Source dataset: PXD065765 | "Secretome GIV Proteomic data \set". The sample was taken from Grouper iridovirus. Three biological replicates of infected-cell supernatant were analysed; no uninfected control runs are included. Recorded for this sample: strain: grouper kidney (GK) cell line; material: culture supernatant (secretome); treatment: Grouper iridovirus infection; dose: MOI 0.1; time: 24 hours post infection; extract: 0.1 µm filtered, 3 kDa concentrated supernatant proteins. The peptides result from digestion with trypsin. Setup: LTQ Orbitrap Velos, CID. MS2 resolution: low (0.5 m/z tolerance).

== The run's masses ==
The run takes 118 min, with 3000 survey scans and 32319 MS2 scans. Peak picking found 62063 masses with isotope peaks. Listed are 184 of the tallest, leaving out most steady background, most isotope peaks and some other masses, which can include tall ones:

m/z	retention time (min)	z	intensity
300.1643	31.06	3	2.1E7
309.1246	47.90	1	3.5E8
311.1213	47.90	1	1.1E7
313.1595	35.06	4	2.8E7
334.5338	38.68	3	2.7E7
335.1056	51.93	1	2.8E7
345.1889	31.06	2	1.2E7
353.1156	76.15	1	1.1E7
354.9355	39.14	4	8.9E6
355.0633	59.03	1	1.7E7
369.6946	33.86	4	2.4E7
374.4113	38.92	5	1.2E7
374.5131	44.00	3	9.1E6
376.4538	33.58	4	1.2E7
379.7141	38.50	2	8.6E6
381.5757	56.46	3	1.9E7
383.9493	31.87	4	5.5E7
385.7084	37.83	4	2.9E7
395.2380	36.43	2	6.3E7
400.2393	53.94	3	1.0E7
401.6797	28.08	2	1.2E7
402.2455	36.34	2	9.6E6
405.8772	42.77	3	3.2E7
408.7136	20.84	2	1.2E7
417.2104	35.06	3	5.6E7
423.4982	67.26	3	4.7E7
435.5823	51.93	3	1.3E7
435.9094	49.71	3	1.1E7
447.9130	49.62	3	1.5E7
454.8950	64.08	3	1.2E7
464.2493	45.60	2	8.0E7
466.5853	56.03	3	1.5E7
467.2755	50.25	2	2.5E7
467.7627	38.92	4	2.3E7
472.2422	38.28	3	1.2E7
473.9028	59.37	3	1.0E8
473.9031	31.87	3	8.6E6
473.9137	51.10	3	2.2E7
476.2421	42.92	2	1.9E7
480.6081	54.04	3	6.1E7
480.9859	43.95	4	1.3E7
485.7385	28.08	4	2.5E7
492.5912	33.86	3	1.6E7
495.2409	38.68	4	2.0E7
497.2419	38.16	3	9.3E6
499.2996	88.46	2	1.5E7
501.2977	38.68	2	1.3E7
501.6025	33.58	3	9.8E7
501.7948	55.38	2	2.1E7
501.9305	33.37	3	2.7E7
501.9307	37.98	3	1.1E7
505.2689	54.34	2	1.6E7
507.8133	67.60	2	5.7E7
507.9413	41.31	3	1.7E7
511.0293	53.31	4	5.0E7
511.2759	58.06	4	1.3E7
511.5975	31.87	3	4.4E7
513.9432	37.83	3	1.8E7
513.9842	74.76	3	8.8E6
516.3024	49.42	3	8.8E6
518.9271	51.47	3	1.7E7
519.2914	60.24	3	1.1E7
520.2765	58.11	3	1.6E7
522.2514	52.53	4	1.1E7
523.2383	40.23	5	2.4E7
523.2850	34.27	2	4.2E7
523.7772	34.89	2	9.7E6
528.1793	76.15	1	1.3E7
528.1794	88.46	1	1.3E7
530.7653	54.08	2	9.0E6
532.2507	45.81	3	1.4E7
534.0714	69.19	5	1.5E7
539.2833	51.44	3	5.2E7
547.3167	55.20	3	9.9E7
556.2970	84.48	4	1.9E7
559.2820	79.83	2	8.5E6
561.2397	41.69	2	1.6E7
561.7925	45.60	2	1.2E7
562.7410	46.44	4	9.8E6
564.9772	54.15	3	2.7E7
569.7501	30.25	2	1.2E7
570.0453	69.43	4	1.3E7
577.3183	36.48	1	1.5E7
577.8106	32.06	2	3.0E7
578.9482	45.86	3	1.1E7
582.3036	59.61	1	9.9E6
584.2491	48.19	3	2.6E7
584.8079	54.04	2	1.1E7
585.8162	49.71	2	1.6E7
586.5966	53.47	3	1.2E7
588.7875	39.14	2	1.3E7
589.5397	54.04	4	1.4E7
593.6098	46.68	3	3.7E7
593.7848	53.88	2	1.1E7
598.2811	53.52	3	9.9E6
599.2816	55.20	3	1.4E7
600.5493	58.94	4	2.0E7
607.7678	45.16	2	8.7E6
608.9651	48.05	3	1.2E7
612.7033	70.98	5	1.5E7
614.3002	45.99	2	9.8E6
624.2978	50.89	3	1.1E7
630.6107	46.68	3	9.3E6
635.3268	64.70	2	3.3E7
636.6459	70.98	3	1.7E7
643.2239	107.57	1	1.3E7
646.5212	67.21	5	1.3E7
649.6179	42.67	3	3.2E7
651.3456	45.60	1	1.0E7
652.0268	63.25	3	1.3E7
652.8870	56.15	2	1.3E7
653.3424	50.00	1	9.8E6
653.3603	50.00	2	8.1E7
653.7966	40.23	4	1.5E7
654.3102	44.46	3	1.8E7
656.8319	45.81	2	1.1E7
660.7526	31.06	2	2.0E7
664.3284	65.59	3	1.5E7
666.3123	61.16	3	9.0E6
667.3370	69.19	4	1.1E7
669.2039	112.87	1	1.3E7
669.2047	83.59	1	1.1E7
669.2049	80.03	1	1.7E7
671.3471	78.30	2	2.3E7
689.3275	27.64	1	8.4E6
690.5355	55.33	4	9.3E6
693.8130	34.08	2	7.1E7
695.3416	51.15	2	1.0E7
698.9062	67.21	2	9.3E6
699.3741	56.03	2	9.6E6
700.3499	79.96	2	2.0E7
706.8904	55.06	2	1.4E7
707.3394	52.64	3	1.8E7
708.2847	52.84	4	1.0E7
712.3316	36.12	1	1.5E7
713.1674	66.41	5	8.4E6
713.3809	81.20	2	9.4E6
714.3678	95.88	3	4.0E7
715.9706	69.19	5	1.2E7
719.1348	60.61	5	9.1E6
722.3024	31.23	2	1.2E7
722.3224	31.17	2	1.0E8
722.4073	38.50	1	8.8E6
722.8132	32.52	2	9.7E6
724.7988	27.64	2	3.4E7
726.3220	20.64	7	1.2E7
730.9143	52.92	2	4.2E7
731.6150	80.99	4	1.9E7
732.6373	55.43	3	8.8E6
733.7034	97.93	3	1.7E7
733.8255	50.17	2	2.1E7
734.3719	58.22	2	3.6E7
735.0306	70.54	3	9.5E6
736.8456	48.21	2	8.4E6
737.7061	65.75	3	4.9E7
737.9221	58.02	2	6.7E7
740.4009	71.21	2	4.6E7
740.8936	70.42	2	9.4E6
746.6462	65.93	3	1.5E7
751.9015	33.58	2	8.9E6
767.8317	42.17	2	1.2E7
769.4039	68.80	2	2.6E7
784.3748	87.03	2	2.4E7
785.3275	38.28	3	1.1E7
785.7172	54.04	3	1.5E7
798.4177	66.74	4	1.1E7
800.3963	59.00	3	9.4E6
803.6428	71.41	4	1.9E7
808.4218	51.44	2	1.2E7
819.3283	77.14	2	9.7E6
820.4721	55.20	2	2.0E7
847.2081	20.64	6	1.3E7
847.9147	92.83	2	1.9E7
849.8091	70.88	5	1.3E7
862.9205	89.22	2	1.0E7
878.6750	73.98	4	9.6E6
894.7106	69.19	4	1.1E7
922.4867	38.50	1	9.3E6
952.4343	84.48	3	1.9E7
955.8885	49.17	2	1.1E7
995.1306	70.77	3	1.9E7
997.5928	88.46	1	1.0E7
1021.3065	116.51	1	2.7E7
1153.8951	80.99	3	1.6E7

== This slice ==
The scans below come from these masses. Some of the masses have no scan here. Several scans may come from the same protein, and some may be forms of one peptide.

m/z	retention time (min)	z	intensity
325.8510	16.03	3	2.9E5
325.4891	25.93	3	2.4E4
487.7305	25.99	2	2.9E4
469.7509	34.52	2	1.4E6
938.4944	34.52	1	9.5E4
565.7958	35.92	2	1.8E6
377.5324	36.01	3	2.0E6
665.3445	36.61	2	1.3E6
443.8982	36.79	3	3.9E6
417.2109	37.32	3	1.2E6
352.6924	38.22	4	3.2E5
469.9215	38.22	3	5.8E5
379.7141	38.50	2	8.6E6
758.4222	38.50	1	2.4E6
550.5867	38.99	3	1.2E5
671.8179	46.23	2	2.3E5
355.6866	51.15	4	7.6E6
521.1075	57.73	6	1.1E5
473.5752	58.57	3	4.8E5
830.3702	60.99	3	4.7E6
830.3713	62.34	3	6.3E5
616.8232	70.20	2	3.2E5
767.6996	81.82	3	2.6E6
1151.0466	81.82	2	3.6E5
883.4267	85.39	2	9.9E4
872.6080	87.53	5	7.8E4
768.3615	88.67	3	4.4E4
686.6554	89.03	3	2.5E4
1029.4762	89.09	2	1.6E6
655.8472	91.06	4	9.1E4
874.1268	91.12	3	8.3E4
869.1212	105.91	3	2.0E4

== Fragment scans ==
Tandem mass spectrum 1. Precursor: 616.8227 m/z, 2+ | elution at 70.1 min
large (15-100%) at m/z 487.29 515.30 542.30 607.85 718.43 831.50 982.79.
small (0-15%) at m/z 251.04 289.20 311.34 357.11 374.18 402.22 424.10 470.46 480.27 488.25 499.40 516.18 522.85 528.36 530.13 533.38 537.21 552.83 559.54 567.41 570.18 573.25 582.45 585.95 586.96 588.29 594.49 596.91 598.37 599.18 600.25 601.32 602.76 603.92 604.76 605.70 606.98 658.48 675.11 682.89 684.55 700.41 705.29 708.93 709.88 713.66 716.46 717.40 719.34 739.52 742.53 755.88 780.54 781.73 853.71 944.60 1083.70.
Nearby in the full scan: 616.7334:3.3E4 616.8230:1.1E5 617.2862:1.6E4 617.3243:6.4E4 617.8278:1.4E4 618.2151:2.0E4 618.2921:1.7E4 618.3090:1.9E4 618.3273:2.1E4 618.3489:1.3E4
Peptide matches:
1. GAC[Carbamidomethyl]LLPKIETM [firm]
Fragment annotation: 718.43 [y6], 515.30 [b5], 607.85 [p-H2O^2+], 542.30 [b10^2+], 982.79 [b9], 487.29 [a5], 831.50 [y7], 402.22 [b4], 700.41 [y6-H2O], 552.83 [y9^2+], 289.20 [b3], 251.04 [y2], 588.29 [y10^2+], 719.34 [y6 iso1], 594.49 [b6-H2O], 1083.70 [b10], 853.71 [b8], 944.60 [y8], 516.18 [b5 iso1], 374.18 [a4]

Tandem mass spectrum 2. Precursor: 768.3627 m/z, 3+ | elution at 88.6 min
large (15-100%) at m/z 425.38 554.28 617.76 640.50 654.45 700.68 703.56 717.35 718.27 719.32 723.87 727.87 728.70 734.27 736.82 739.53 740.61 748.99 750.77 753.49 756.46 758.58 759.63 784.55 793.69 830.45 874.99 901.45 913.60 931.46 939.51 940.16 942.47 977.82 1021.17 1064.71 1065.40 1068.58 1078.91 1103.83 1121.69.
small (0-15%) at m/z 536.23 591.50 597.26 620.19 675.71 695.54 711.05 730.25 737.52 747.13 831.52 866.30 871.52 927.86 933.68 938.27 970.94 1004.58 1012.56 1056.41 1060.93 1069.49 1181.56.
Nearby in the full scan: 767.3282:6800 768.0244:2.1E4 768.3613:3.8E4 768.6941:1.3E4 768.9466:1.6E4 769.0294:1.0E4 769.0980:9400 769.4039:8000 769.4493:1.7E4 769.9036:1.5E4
Peptide matches:
1. N[Deamidated]YQEAKDAFLGSFLYEYSR as its M+1 isotope [good]
2. NYQ[Deamidated]EAKDAFLGSFLYEYSR as its M+1 isotope [speculative]
Fragment annotation, taking the likeliest candidate: 717.35 [y5], 1021.17 [b17^2+], 830.45 [y6], 1064.71 [b18^2+], 727.87 [b13-H2O^2+], 554.28 [y4], 939.51 [b16^2+], 654.45 [b12-H2O^2+], 874.99 [b15^2+], 793.69 [b14^2+], 425.38 [y3], 718.27 [y5 iso1], 784.55 [y13^2+ or b14-H2O^2+], 736.82 [b13^2+], 1068.58 [b9], 617.76 [y10^2+], 536.23 [b4], 591.50 [b10^2+], 1069.49 [b9 iso1], 831.52 [y6 iso1], 1181.56 [b10]

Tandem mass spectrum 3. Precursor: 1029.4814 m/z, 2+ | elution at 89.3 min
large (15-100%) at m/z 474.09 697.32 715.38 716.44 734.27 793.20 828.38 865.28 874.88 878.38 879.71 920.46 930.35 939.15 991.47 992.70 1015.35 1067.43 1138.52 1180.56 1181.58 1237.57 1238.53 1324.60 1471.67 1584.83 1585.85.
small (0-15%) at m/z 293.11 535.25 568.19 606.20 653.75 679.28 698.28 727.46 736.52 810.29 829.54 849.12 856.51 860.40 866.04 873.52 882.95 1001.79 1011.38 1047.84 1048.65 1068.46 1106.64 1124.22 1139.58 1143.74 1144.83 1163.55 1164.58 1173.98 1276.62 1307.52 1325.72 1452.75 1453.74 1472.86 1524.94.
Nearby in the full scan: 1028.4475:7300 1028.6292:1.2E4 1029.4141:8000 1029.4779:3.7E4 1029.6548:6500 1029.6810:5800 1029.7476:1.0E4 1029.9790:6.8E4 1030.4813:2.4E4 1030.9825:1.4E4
Peptide matches:
1. NYQEAKDAFLGSFLYEY [firm]
Fragment annotation: 1180.56 [b10], 991.47 [y8], 1067.43 [b9], 1181.58 [b10 iso1], 878.38 [y7], 1324.60 [y11], 1584.83 [b14], 1237.57 [b11], 1585.85 [b14 iso1], 920.46 [b8], 1138.52 [y9], 939.15 [b16^2+], 1471.67 [b13], 474.09 [y3], 1238.53 [b11 iso1], 734.27 [y5 or b6], 1453.74 [b13-H2O], 293.11 [y2-H2O], 1452.75 [y12], 1325.72 [y11 iso1], 736.52 [b13^2+], 1139.58 [y9 iso1], 1068.46 [b9 iso1], 606.20 [b5], 1307.52 [b12-NH3], 535.25 [b4], 860.40 [y7-H2O], 1472.86 [b13 iso1], 1163.55 [b10-NH3]

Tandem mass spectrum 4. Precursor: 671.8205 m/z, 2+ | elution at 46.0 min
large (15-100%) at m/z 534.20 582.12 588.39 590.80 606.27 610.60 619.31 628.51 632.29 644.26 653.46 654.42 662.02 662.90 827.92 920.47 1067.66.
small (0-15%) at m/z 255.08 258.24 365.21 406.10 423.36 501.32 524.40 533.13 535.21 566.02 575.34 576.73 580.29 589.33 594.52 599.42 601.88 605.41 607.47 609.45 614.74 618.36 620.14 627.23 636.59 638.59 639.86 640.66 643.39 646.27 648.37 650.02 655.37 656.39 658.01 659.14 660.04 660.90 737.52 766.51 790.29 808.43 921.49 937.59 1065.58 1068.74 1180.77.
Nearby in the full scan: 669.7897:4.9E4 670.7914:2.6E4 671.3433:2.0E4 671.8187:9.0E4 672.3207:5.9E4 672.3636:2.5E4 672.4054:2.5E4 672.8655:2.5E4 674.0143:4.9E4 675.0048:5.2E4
Compared with scan 3, this peptide measures about 715.32 Da lighter. Shared peaks include scan 3's b5, b8 and b9. Shifted by that mass: that scan's y9 to 423.36 (y4 here), y11 to 609.45 (y6 here), y12 to 737.52 (y7 here).
Peptide matches:
1. NYQEAKDAFLGS [firm]
Fragment annotation: 662.90 [p-H2O^2+], 1067.66 [b9], 590.80 [b10^2+], 619.31 [b11^2+], 588.39 [b5-H2O], 606.27 [b5], 920.47 [b8], 937.59 [y9], 808.43 [y8], 524.40 [y10-H2O^2+], 737.52 [y7], 258.24 [y3-H2O], 1068.74 [b9 iso1], 921.49 [b8 iso1], 609.45 [y6], 423.36 [y4], 1065.58 [y10]

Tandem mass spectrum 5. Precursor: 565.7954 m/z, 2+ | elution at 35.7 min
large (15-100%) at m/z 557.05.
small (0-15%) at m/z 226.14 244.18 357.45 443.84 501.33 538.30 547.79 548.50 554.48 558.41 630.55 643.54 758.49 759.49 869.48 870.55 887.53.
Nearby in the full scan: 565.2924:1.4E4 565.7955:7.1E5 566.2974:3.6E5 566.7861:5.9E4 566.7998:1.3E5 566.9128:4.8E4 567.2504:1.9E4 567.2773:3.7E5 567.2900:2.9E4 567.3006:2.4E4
Peptide matches:
1. EDKGAC[Carbamidomethyl]LLPK [good]
Fragment annotation: 557.05 [p-H2O^2+], 443.84 [y8^2+], 244.18 [y2], 758.49 [y7], 501.33 [b5], 759.49 [y7 iso1], 887.53 [b8]

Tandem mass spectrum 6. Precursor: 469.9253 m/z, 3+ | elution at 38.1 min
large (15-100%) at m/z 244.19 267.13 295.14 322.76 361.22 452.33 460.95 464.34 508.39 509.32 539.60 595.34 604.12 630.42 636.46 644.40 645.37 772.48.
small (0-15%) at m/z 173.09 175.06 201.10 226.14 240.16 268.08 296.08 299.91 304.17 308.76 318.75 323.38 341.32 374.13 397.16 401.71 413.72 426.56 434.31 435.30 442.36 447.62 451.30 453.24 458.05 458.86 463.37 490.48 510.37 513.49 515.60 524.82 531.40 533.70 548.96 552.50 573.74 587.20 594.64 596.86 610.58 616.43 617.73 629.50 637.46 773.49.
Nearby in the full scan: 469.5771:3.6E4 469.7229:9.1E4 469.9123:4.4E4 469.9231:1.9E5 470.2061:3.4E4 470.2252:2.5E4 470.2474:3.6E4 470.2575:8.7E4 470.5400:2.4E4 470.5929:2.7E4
Peptide matches:
1. LRCASIQKFGER [firm]
Fragment annotation: 644.40 [b6], 322.76 [b6^2+], 508.39 [y4], 636.46 [y5], 645.37 [b6 iso1], 464.34 [p-H2O^3+], 361.22 [y3], 772.48 [b7], 509.32 [y4 iso1], 531.40 [b5], 175.06 [y1], 515.60 [b9-H2O^2+], 304.17 [y2], 637.46 [y5 iso1], 773.49 [b7 iso1]

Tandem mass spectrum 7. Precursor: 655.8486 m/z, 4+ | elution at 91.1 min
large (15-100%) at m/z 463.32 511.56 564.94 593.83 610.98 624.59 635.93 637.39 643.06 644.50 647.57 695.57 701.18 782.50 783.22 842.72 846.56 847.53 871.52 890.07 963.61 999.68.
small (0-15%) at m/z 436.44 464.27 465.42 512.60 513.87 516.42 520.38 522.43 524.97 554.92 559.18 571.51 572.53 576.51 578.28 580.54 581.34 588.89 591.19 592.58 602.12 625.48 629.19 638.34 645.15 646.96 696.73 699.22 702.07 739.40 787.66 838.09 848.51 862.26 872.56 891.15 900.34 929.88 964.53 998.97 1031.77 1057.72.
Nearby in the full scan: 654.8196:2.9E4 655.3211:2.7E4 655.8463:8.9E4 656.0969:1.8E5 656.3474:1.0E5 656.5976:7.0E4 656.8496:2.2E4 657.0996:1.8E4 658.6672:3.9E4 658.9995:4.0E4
Peptide matches:
1. KGLVLIAFSQYLQQC[Carbamidomethyl]PFDEHVK [firm]
Fragment annotation: 701.18 [y11^2+], 782.50 [y12^2+], 846.56 [y13^2+], 695.57 [b7], 890.07 [y14^2+], 624.59 [b6], 643.06 [y15^3+], 593.83 [y14^3+], 842.72 [b8], 963.61 [y15^2+], 511.56 [b5], 610.98 [b11^2+], 644.50 [y10^2+], 871.52 [y7], 465.42 [b9^2+], 580.54 [y9^2+], 625.48 [b6 iso1], 436.44 [y7^2+], 872.56 [y7 iso1], 1057.72 [b10], 696.73 [b7 iso1], 602.12 [b11-H2O^2+], 512.60 [b5 iso1], 998.97 [y16^2+]

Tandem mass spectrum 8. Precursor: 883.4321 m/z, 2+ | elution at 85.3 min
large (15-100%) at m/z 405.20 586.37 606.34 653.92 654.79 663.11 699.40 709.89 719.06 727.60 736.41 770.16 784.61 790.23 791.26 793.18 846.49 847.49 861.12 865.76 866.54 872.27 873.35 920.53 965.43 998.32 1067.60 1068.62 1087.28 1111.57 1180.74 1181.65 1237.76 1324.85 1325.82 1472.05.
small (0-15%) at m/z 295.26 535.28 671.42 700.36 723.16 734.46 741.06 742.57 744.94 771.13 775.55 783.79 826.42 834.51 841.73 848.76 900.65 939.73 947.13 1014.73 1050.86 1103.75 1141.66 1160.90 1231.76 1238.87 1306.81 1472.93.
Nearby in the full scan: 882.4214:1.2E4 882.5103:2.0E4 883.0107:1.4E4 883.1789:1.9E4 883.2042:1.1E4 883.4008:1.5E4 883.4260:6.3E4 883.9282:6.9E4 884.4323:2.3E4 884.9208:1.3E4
Relative to scan 3, this peptide measures about 292.10 Da lighter. The peaks in common include that scan's b4, b5, b8, b9, b10 and b11. Shifted by that mass, divided by the ion's charge: that scan's b16^2+ to 793.18 (b14^2+ here), y7 to 586.37 (y5 here), y8 to 699.40 (y6 here), y9 to 846.49 (y7 here), y12 to 1160.90 (y10 here).
Peptide matches:
1. NYQEAKDAFLGSFLY [firm]
Fragment annotation: 1180.74 [b10], 1067.60 [b9], 793.18 [b14^2+], 1181.65 [b10 iso1], 699.40 [y6], 920.53 [b8], 1068.62 [b9 iso1], 846.49 [y7], 663.11 [b12^2+], 1324.85 [b12], 586.37 [y5], 1237.76 [b11], 606.34 [b5], 847.49 [y7 iso1], 1325.82 [b12 iso1], 1231.76 [y11], 1306.81 [b12-H2O], 295.26 [y2], 1238.87 [b11 iso1], 826.42 [y14^2+], 700.36 [y6 iso1], 744.94 [y13^2+], 535.28 [b4], 734.46 [b6], 1160.90 [y10]

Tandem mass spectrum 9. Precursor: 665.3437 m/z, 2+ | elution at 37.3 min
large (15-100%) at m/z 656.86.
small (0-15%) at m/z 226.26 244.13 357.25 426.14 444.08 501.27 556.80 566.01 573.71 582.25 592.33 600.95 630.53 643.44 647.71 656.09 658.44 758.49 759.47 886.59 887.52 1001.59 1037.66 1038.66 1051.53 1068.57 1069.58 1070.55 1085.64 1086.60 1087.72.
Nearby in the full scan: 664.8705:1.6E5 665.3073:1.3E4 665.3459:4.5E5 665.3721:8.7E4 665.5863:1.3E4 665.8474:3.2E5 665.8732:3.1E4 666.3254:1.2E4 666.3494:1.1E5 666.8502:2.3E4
Against scan 5, this peptide measures about 199.10 Da heavier. The peaks in common include scan 5's y2 and y7. Shifted by that mass: scan 5's b8 to 1086.60 (b10 here).
Peptide matches:
1. QAEDKGAC[Carbamidomethyl]LLPK [firm]
Fragment annotation: 656.09 [p-H2O^2+], 244.13 [y2], 1069.58 [b10-NH3], 758.49 [y7], 1086.60 [b10], 1068.57 [b10-H2O], 426.14 [b4-H2O], 226.26 [y2-H2O], 1070.55 [b10-NH3 iso1], 886.59 [y8], 1087.72 [b10 iso1], 759.47 [y7 iso1]

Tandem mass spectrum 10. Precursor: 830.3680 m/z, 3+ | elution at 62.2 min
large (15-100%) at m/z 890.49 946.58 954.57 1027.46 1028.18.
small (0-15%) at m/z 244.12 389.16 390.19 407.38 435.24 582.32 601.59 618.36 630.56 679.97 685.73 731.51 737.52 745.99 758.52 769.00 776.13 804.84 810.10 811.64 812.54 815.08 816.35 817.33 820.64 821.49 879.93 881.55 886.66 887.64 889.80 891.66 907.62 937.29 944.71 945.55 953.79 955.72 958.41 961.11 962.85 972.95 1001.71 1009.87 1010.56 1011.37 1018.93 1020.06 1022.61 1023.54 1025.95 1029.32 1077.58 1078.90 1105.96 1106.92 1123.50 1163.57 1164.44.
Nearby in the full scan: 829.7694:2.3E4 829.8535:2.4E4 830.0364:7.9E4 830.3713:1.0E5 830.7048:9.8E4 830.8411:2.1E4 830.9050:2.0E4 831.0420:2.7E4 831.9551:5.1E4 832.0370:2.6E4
Against scan 9, this peptide measures about 1159.41 Da heavier. Recurring here: scan 9's y2, y7 and y8.
Peptide matches:
1. YN[Deamidated]GVFQEC[Carbamidomethyl]C[Carbamidomethyl]Q[Deamidated]AEDKGAC[Carbamidomethyl]LLPK [good]
2. YN[Deamidated]GVFQ[Deamidated]EC[Carbamidomethyl]C[Carbamidomethyl]QAEDKGAC[Carbamidomethyl]LLPK [speculative]
Fragment annotation, taking the likeliest candidate: 1028.18 [y17^2+], 890.49 [y15^2+], 954.57 [y16^2+], 1105.96 [y19^2+], 945.55 [y16-H2O^2+], 1077.58 [y18^2+], 881.55 [y15-H2O^2+], 776.13 [y20^3+], 758.52 [y7], 745.99 [y13^2+], 1010.56 [b17^2+], 886.66 [y8], 435.24 [b4], 1123.50 [b19^2+], 582.32 [b5], 244.12 [y2]

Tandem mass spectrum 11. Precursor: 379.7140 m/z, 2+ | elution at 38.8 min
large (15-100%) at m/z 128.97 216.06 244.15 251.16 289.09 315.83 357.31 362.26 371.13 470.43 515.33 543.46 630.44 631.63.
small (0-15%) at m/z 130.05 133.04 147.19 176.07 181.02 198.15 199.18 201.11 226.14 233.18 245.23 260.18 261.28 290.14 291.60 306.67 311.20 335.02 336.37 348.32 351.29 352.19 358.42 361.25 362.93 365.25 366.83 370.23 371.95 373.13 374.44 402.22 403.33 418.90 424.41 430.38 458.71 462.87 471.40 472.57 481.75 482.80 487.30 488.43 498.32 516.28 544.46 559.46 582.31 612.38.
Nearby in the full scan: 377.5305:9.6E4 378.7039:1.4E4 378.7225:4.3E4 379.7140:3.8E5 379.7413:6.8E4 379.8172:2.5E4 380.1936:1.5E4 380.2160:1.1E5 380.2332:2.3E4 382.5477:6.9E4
Relative to scan 1, the neutral mass is about 474.22 Da lighter. Recurring here: that scan's b3, b4 and b5. Shifted by that mass, divided by the ion's charge: that scan's y6 to 244.15 (y2 here), y7 to 357.31 (y3 here), y8 to 470.43 (y4 here), y9^2+ to 315.83 (y5^2+ here).
Peptide matches:
1. GAC[Carbamidomethyl]LLPK [firm]
Fragment annotation: 315.83 [y5^2+], 244.15 [y2], 630.44 [y5], 515.33 [b5], 371.13 [p-H2O^2+], 470.43 [y4], 357.31 [y3], 289.09 [b3], 631.63 [y5 iso1], 402.22 [b4], 471.40 [y4 iso1], 516.28 [b5 iso1], 487.30 [a5], 612.38 [b6], 147.19 [y1], 358.42 [y3 iso1], 403.33 [b4 iso1]

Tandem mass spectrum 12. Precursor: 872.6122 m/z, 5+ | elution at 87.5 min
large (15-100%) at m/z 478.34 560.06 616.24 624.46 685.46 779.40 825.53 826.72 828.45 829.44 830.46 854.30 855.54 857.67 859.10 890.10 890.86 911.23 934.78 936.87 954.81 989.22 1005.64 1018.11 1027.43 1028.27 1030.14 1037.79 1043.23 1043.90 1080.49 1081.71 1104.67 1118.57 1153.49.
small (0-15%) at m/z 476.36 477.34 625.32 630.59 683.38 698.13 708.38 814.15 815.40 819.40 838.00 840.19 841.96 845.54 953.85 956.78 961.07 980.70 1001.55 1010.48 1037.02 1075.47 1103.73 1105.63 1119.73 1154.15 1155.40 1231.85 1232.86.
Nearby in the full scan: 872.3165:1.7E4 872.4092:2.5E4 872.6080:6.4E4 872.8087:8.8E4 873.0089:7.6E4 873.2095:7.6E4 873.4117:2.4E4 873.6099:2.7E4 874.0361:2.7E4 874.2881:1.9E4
Peptide matches:
1. HPYFYAPELLYYANKYN[Deamidated]GVFQEC[Carbamidomethyl]C[Carbamidomethyl]QAEDKGAC[Carbamidomethyl]LLPK as its M+1 isotope [speculative]
2. HPYFYAPELLYYAN[Deamidated]KYN[Deamidated]GVFQEC[Carbamidomethyl]C[Carbamidomethyl]QAEDKGAC[Carbamidomethyl]LLPK [speculative]
3. HPYFYAPELLYYAN[Deamidated]KYNGVFQEC[Carbamidomethyl]C[Carbamidomethyl]QAEDKGAC[Carbamidomethyl]LLPK as its M+1 isotope [speculative]
Fragment annotation, taking the likeliest candidate: 989.22 [y25^3+], 1027.43 [y17^2+], 1043.23 [y26^3+], 934.78 [y24^3+], 1153.49 [b19^2+], 890.10 [y15^2+], 560.06 [b9^2+], 779.40 [b6], 825.53 [y14^2+], 1118.57 [b9], 1005.64 [b8], 1103.73 [b18^2+], 1119.73 [b9 iso1], 708.38 [b5], 1001.55 [y9], 683.38 [y6-H2O], 698.13 [b11^2+]

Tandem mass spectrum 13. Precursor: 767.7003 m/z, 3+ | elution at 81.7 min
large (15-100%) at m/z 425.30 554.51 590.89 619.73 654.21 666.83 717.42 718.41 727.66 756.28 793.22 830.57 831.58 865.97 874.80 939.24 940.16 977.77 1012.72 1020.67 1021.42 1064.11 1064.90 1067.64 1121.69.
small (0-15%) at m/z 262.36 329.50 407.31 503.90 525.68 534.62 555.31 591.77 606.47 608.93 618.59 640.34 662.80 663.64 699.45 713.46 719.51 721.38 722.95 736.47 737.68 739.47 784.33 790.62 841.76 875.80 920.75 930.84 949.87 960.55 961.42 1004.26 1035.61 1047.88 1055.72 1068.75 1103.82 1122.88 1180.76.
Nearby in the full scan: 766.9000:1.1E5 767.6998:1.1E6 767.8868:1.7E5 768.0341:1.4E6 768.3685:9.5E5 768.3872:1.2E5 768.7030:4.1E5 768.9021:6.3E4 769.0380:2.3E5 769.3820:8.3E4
Relative to scan 3, the neutral mass is about 243.13 Da heavier. The peaks in common include that scan's b5, b8, b9, b10, b13^2+ and b16^2+. Shifted by that mass: that scan's y3 to 717.42 (y5 here), y7 to 1121.69 (y9 here).
Peptide matches:
1. NYQEAKDAFLGSFLYEYSR [firm]
Fragment annotation: 717.42 [y5], 830.57 [y6], 718.41 [y5 iso1], 793.22 [b14^2+], 1020.67 [b17^2+], 654.21 [b12-H2O^2+], 1064.11 [b18^2+], 425.30 [y3], 874.80 [b15^2+], 831.58 [y6 iso1], 1121.69 [y9], 977.77 [y7], 554.51 [y4], 1012.72 [y17^2+], 590.89 [b10^2+], 939.24 [b16^2+], 1067.64 [b9], 619.73 [b11^2+], 699.45 [y5-H2O], 534.62 [b9^2+], 960.55 [y7-NH3], 1122.88 [y9 iso1], 1068.75 [b9 iso1], 1180.76 [b10], 606.47 [b5], 784.33 [b14-H2O^2+ or y13^2+], 736.47 [b13^2+], 662.80 [b12^2+], 555.31 [y4 iso1], 262.36 [y2], 407.31 [y3-H2O], 920.75 [b8]

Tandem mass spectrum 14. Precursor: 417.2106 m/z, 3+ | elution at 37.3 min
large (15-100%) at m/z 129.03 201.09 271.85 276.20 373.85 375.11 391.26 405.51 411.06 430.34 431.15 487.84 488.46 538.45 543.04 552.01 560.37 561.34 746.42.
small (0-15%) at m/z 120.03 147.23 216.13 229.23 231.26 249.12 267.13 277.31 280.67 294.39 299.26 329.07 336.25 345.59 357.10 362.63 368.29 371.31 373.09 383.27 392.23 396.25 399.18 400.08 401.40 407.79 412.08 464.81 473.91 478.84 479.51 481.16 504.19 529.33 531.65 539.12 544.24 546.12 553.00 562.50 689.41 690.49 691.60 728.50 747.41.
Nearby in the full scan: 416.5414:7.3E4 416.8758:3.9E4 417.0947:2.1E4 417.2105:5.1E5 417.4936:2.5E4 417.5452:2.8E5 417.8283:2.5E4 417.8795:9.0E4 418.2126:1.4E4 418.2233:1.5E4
Peptide matches:
1. FKDLGEEHFK [firm]
Fragment annotation: 552.01 [y9^2+], 487.84 [y8^2+], 430.34 [y7^2+], 373.85 [y6^2+], 746.42 [y6], 560.37 [y4], 391.26 [b3], 276.20 [b2], 478.84 [b8^2+ or y8-H2O^2+], 747.41 [y6 iso1], 345.59 [b6^2+ or y5^2+], 336.25 [y5-H2O^2+], 690.49 [b6], 689.41 [y5], 147.23 [y1], 691.60 [b6 iso1], 392.23 [b3 iso1]

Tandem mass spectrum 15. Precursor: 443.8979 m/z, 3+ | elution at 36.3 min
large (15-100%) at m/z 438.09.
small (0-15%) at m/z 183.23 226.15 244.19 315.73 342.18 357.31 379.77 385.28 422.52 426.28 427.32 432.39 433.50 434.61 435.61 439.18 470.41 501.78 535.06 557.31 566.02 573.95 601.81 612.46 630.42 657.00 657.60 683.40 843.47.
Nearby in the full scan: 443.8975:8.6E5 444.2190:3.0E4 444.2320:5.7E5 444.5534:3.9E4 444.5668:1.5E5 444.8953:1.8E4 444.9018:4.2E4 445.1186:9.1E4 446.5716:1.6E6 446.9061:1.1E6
Relative to scan 11, this peptide measures about 571.26 Da heavier. Recurring here: that scan's y2, y3, y4 and y5.
Peptide matches:
1. QAEDKGAC[Carbamidomethyl]LLPK [firm]
Fragment annotation: 438.09 [p-H2O^3+], 426.28 [b4-H2O], 566.02 [y10^2+], 244.19 [y2], 630.42 [y5], 470.41 [y4], 357.31 [y3], 427.32 [b4-H2O iso1]

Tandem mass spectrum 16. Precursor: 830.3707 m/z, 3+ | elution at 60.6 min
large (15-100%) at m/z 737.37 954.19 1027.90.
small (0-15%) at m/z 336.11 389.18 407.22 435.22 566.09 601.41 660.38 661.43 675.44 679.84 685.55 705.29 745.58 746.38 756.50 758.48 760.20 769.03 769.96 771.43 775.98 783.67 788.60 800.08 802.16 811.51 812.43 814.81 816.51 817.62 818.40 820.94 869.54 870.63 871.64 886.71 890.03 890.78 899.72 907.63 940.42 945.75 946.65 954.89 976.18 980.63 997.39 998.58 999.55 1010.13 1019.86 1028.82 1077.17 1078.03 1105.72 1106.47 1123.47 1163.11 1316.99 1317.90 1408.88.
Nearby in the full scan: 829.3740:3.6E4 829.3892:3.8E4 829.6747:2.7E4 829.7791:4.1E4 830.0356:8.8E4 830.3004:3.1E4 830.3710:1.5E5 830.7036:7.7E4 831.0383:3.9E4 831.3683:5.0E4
Peptide matches:
1. YN[Deamidated]GVFQEC[Carbamidomethyl]C[Carbamidomethyl]QAEDKGAC[Carbamidomethyl]LLPK as its M+1 isotope [good]
Fragment annotation: 1027.90 [y17^2+], 737.37 [y19^3+], 954.19 [y16^2+], 890.03 [y15^2+], 945.75 [y16-NH3^2+], 1105.72 [y19^2+], 811.51 [a7], 685.55 [y17^3+], 1077.17 [y18^2+], 336.11 [b3], 745.58 [y13^2+], 1010.13 [b17^2+], 601.41 [y11^2+], 758.48 [y7], 886.71 [y8], 566.09 [y10^2+], 435.22 [b4]

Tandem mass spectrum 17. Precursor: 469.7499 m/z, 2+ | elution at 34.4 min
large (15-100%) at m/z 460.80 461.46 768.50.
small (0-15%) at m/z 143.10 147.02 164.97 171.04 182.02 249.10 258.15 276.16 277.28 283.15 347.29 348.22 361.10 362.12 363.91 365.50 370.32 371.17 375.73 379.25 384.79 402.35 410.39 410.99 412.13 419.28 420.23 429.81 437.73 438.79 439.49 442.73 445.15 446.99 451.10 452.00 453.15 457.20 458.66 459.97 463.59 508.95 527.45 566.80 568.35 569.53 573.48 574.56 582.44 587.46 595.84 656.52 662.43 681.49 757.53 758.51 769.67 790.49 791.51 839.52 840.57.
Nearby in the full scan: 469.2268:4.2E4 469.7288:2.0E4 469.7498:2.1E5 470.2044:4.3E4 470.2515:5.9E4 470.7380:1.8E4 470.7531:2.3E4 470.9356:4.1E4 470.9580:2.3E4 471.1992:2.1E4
Peptide matches:
1. VASLRETY [firm]
Fragment annotation: 460.80 [p-H2O^2+], 768.50 [y6], 757.53 [b7], 171.04 [b2], 769.67 [y6 iso1], 384.79 [y6^2+], 568.35 [y4], 839.52 [y7], 681.49 [y5], 758.51 [b7 iso1], 656.52 [b6], 283.15 [y2], 527.45 [b5], 258.15 [b3], 569.53 [y4 iso1], 840.57 [y7 iso1]

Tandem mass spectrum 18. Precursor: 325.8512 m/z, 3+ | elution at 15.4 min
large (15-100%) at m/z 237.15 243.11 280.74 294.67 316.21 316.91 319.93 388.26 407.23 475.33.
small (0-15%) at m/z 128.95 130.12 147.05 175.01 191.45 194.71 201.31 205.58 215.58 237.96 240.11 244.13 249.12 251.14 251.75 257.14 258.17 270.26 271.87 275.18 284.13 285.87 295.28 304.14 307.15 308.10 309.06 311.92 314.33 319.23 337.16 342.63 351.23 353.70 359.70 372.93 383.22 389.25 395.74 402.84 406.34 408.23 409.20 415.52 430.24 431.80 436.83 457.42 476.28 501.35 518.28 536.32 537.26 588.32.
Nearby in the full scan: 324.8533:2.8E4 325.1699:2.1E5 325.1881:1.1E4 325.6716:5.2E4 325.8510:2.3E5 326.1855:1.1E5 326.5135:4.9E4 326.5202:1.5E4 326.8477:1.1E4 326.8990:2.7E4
Peptide matches:
1. LRC[Carbamidomethyl]ASIQK [firm]
Fragment annotation: 319.93 [p-H2O^3+], 475.33 [y4], 294.67 [b5^2+], 388.26 [y3], 215.58 [b3^2+], 476.28 [y4 iso1], 431.80 [y7^2+], 275.18 [y2], 251.14 [b4^2+], 258.17 [y2-NH3], 147.05 [y1], 430.24 [b3], 389.25 [y3 iso1], 588.32 [b5], 501.35 [b4], 270.26 [b2]

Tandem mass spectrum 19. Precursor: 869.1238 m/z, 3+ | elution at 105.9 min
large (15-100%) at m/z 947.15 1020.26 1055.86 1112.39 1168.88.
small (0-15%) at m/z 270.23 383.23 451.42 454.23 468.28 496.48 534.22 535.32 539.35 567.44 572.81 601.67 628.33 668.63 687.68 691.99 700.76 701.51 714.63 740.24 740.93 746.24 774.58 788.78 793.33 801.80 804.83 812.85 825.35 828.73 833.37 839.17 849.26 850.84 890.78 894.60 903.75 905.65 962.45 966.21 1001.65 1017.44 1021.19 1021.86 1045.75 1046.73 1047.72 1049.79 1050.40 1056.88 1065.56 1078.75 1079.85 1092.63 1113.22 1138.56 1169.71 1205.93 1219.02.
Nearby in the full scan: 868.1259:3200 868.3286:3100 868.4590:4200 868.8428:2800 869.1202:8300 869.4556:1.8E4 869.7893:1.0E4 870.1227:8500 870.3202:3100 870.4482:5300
Peptide matches:
1. GLVLIAFSQYLQQC[Carbamidomethyl]PFDEHVKL [firm]
Fragment annotation: 1055.86 [y17^2+ or b18^2+], 1020.26 [y16^2+], 1112.39 [y18^2+], 1168.88 [y19^2+], 383.23 [b4], 567.44 [b6], 839.17 [y13^2+], 270.23 [b3], 714.63 [b7], 1205.93 [b11], 1092.63 [b10]

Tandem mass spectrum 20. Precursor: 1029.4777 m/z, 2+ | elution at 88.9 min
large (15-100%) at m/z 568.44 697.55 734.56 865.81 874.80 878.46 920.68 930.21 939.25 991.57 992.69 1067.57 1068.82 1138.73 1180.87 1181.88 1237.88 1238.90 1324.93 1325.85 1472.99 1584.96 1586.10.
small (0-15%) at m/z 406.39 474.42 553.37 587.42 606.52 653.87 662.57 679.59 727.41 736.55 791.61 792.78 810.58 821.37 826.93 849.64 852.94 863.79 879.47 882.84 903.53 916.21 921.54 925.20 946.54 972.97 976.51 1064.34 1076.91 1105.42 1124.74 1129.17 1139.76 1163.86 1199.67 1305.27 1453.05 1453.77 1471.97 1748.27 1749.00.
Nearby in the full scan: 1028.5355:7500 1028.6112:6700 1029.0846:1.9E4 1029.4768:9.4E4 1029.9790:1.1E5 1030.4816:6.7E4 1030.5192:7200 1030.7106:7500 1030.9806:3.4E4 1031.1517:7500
Same precursor as scan 3 and at about the same time. The peaks in common include that scan's b13^2+, b14, b16^2+, y3, y7, y8, y9 and y12.
Peptide matches:
1. NYQEAKDAFLGSFLYEY [firm]
Fragment annotation: 1180.87 [b10], 1181.88 [b10 iso1], 991.57 [y8], 1067.57 [b9], 939.25 [b16^2+], 878.46 [y7], 920.68 [b8], 1584.96 [b14], 1324.93 [y11 or b12], 1586.10 [b14 iso1], 1138.73 [y9], 1237.88 [b11], 734.56 [y5 or b6], 992.69 [y8 iso1], 1238.90 [b11 iso1], 874.80 [b15^2+], 1471.97 [b13], 879.47 [y7 iso1], 921.54 [b8 iso1], 1163.86 [b10-NH3], 849.64 [b7], 474.42 [y3], 1139.76 [y9 iso1], 606.52 [b5], 903.53 [b8-NH3], 821.37 [y6 or a7], 1748.27 [b15], 736.55 [b13^2+], 1453.77 [b13-H2O], 406.39 [b3], 587.42 [y4], 1453.05 [y12]

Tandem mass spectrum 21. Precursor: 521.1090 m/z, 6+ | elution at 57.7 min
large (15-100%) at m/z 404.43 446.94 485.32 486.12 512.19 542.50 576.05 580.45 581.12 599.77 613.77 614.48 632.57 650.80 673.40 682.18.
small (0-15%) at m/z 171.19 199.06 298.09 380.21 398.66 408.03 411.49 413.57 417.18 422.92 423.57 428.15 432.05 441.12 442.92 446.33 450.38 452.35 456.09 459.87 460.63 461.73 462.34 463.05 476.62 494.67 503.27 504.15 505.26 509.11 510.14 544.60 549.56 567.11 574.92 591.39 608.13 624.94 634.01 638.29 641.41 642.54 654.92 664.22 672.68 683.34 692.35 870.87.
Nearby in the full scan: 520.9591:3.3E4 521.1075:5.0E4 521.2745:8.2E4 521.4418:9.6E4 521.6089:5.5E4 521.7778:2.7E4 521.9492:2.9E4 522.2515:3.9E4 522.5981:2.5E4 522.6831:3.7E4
Peptide matches: no reliable match

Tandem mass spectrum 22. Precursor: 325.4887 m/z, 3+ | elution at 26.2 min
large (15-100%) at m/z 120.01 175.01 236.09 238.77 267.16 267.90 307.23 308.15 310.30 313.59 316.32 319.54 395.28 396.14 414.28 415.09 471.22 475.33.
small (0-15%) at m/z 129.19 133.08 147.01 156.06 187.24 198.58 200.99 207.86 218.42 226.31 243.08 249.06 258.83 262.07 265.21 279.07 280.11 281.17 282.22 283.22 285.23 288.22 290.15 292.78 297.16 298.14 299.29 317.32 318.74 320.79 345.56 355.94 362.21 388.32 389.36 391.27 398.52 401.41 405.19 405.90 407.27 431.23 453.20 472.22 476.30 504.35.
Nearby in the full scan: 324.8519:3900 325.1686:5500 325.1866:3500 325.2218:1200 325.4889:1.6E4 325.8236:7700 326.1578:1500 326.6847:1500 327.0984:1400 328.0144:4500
Compared with scan 14, this peptide measures about 275.17 Da lighter. Recurring here: scan 14's b3. Moved by the same mass, divided by the ion's charge: that scan's y4 to 285.23 (y2 here), y6 to 471.22 (y4 here), y6^2+ to 236.09 (y4^2+ here).
Peptide matches:
1. FKDLGEEH [good]
Fragment annotation: 319.54 [p-H2O^3+], 414.28 [y3 or y7^2+], 471.22 [y4], 236.09 [y4^2+], 281.17 [b5^2+], 391.27 [b3], 285.23 [y2], 504.35 [b4], 472.22 [y4 iso1], 156.06 [y1]

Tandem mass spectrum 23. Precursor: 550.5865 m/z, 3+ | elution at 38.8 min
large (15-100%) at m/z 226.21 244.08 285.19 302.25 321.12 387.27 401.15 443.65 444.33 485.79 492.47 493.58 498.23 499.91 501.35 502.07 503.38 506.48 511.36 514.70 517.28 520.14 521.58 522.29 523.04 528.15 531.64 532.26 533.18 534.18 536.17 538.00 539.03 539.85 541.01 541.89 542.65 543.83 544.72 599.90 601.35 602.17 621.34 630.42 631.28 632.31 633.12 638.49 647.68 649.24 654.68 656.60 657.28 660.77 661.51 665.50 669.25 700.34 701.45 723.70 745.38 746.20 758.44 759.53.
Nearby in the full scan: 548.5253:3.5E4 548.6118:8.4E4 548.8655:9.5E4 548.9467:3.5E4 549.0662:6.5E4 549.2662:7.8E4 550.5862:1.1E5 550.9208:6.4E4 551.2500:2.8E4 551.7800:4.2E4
Peptide matches:
1. C[Carbamidomethyl]C[Carbamidomethyl]QAEDKGAC[Carbamidomethyl]LLPK [firm]
Fragment annotation: 501.35 [y9^2+], 665.50 [y12^2+], 244.08 [y2], 601.35 [y11^2+], 758.44 [y7], 647.68 [b11^2+], 630.42 [y5], 520.14 [b4], 321.12 [b2], 649.24 [b5], 759.53 [y7 iso1], 745.38 [y13^2+]

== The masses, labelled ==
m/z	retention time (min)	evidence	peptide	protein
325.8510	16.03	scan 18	LRC[Carbamidomethyl]ASIQK	ALB of Bos taurus, a contaminant
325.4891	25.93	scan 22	FKDLGEEH	ALB of Bos taurus, a contaminant
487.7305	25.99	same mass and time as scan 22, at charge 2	FKDLGEEH	ALB of Bos taurus, a contaminant
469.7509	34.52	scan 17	VASLRETY	ALB of Bos taurus, a contaminant
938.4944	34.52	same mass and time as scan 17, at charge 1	VASLRETY	ALB of Bos taurus, a contaminant
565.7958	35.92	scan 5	EDKGAC[Carbamidomethyl]LLPK	ALB of Bos taurus, a contaminant
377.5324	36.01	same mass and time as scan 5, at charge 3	EDKGAC[Carbamidomethyl]LLPK	ALB of Bos taurus, a contaminant
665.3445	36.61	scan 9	QAEDKGAC[Carbamidomethyl]LLPK	ALB of Bos taurus, a contaminant
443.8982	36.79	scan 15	QAEDKGAC[Carbamidomethyl]LLPK	ALB of Bos taurus, a contaminant
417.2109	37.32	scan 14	FKDLGEEHFK	ALB of Bos taurus, a contaminant
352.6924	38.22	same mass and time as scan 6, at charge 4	LRCASIQKFGER	ALB of Bos taurus, a contaminant
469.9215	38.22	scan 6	LRCASIQKFGER	ALB of Bos taurus, a contaminant
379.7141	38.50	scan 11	GAC[Carbamidomethyl]LLPK	ALB of Bos taurus, a contaminant
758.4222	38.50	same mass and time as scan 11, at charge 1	GAC[Carbamidomethyl]LLPK	ALB of Bos taurus, a contaminant
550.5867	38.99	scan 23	C[Carbamidomethyl]C[Carbamidomethyl]QAEDKGAC[Carbamidomethyl]LLPK	ALB of Bos taurus, a contaminant
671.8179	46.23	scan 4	NYQEAKDAFLGS	ALB of Bos taurus, a contaminant
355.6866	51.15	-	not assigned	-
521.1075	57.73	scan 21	not assigned	-
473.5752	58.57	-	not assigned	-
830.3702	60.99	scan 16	YN[Deamidated]GVFQEC[Carbamidomethyl]C[Carbamidomethyl]QAEDKGAC[Carbamidomethyl]LLPK as its M+1 isotope	ALB of Bos taurus, a contaminant
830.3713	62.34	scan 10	YN[Deamidated]GVFQEC[Carbamidomethyl]C[Carbamidomethyl]Q[Deamidated]AEDKGAC[Carbamidomethyl]LLPK (site uncertain)	ALB of Bos taurus, a contaminant
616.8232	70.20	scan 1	GAC[Carbamidomethyl]LLPKIETM	ALB of Bos taurus, a contaminant
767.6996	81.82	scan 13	NYQEAKDAFLGSFLYEYSR	ALB of Bos taurus, a contaminant
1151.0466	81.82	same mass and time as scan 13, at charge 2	NYQEAKDAFLGSFLYEYSR	ALB of Bos taurus, a contaminant
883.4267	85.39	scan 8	NYQEAKDAFLGSFLY	ALB of Bos taurus, a contaminant
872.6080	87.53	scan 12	HPYFYAPELLYYANKYN[Deamidated]GVFQEC[Carbamidomethyl]C[Carbamidomethyl]QAEDKGAC[Carbamidomethyl]LLPK as its M+1 isotope (only a guess)	ALB of Bos taurus, a contaminant, if the peptide is right
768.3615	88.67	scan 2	N[Deamidated]YQEAKDAFLGSFLYEYSR as its M+1 isotope	ALB of Bos taurus, a contaminant
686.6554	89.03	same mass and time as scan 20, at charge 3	NYQEAKDAFLGSFLYEY	ALB of Bos taurus, a contaminant
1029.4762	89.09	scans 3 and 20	NYQEAKDAFLGSFLYEY	ALB of Bos taurus, a contaminant
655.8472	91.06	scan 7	KGLVLIAFSQYLQQC[Carbamidomethyl]PFDEHVK	ALB of Bos taurus, a contaminant
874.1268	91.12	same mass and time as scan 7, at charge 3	KGLVLIAFSQYLQQC[Carbamidomethyl]PFDEHVK	ALB of Bos taurus, a contaminant
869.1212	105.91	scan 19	GLVLIAFSQYLQQC[Carbamidomethyl]PFDEHVKL	ALB of Bos taurus, a contaminant

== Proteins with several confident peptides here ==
- Scans 1, 2, 3, 4, 5, 6, 7, 8, 9, 10, 11, 13, 14, 15, 16, 17, 18, 19, 20, 22 and 23: 17 peptides of Albumin (ALB, P02769, Bos taurus), a common contaminant. These scans cover residues 35-66, 101-108, 184-208, 221-232 and 341-359 of its 607 residues. Scan 12 may belong here too.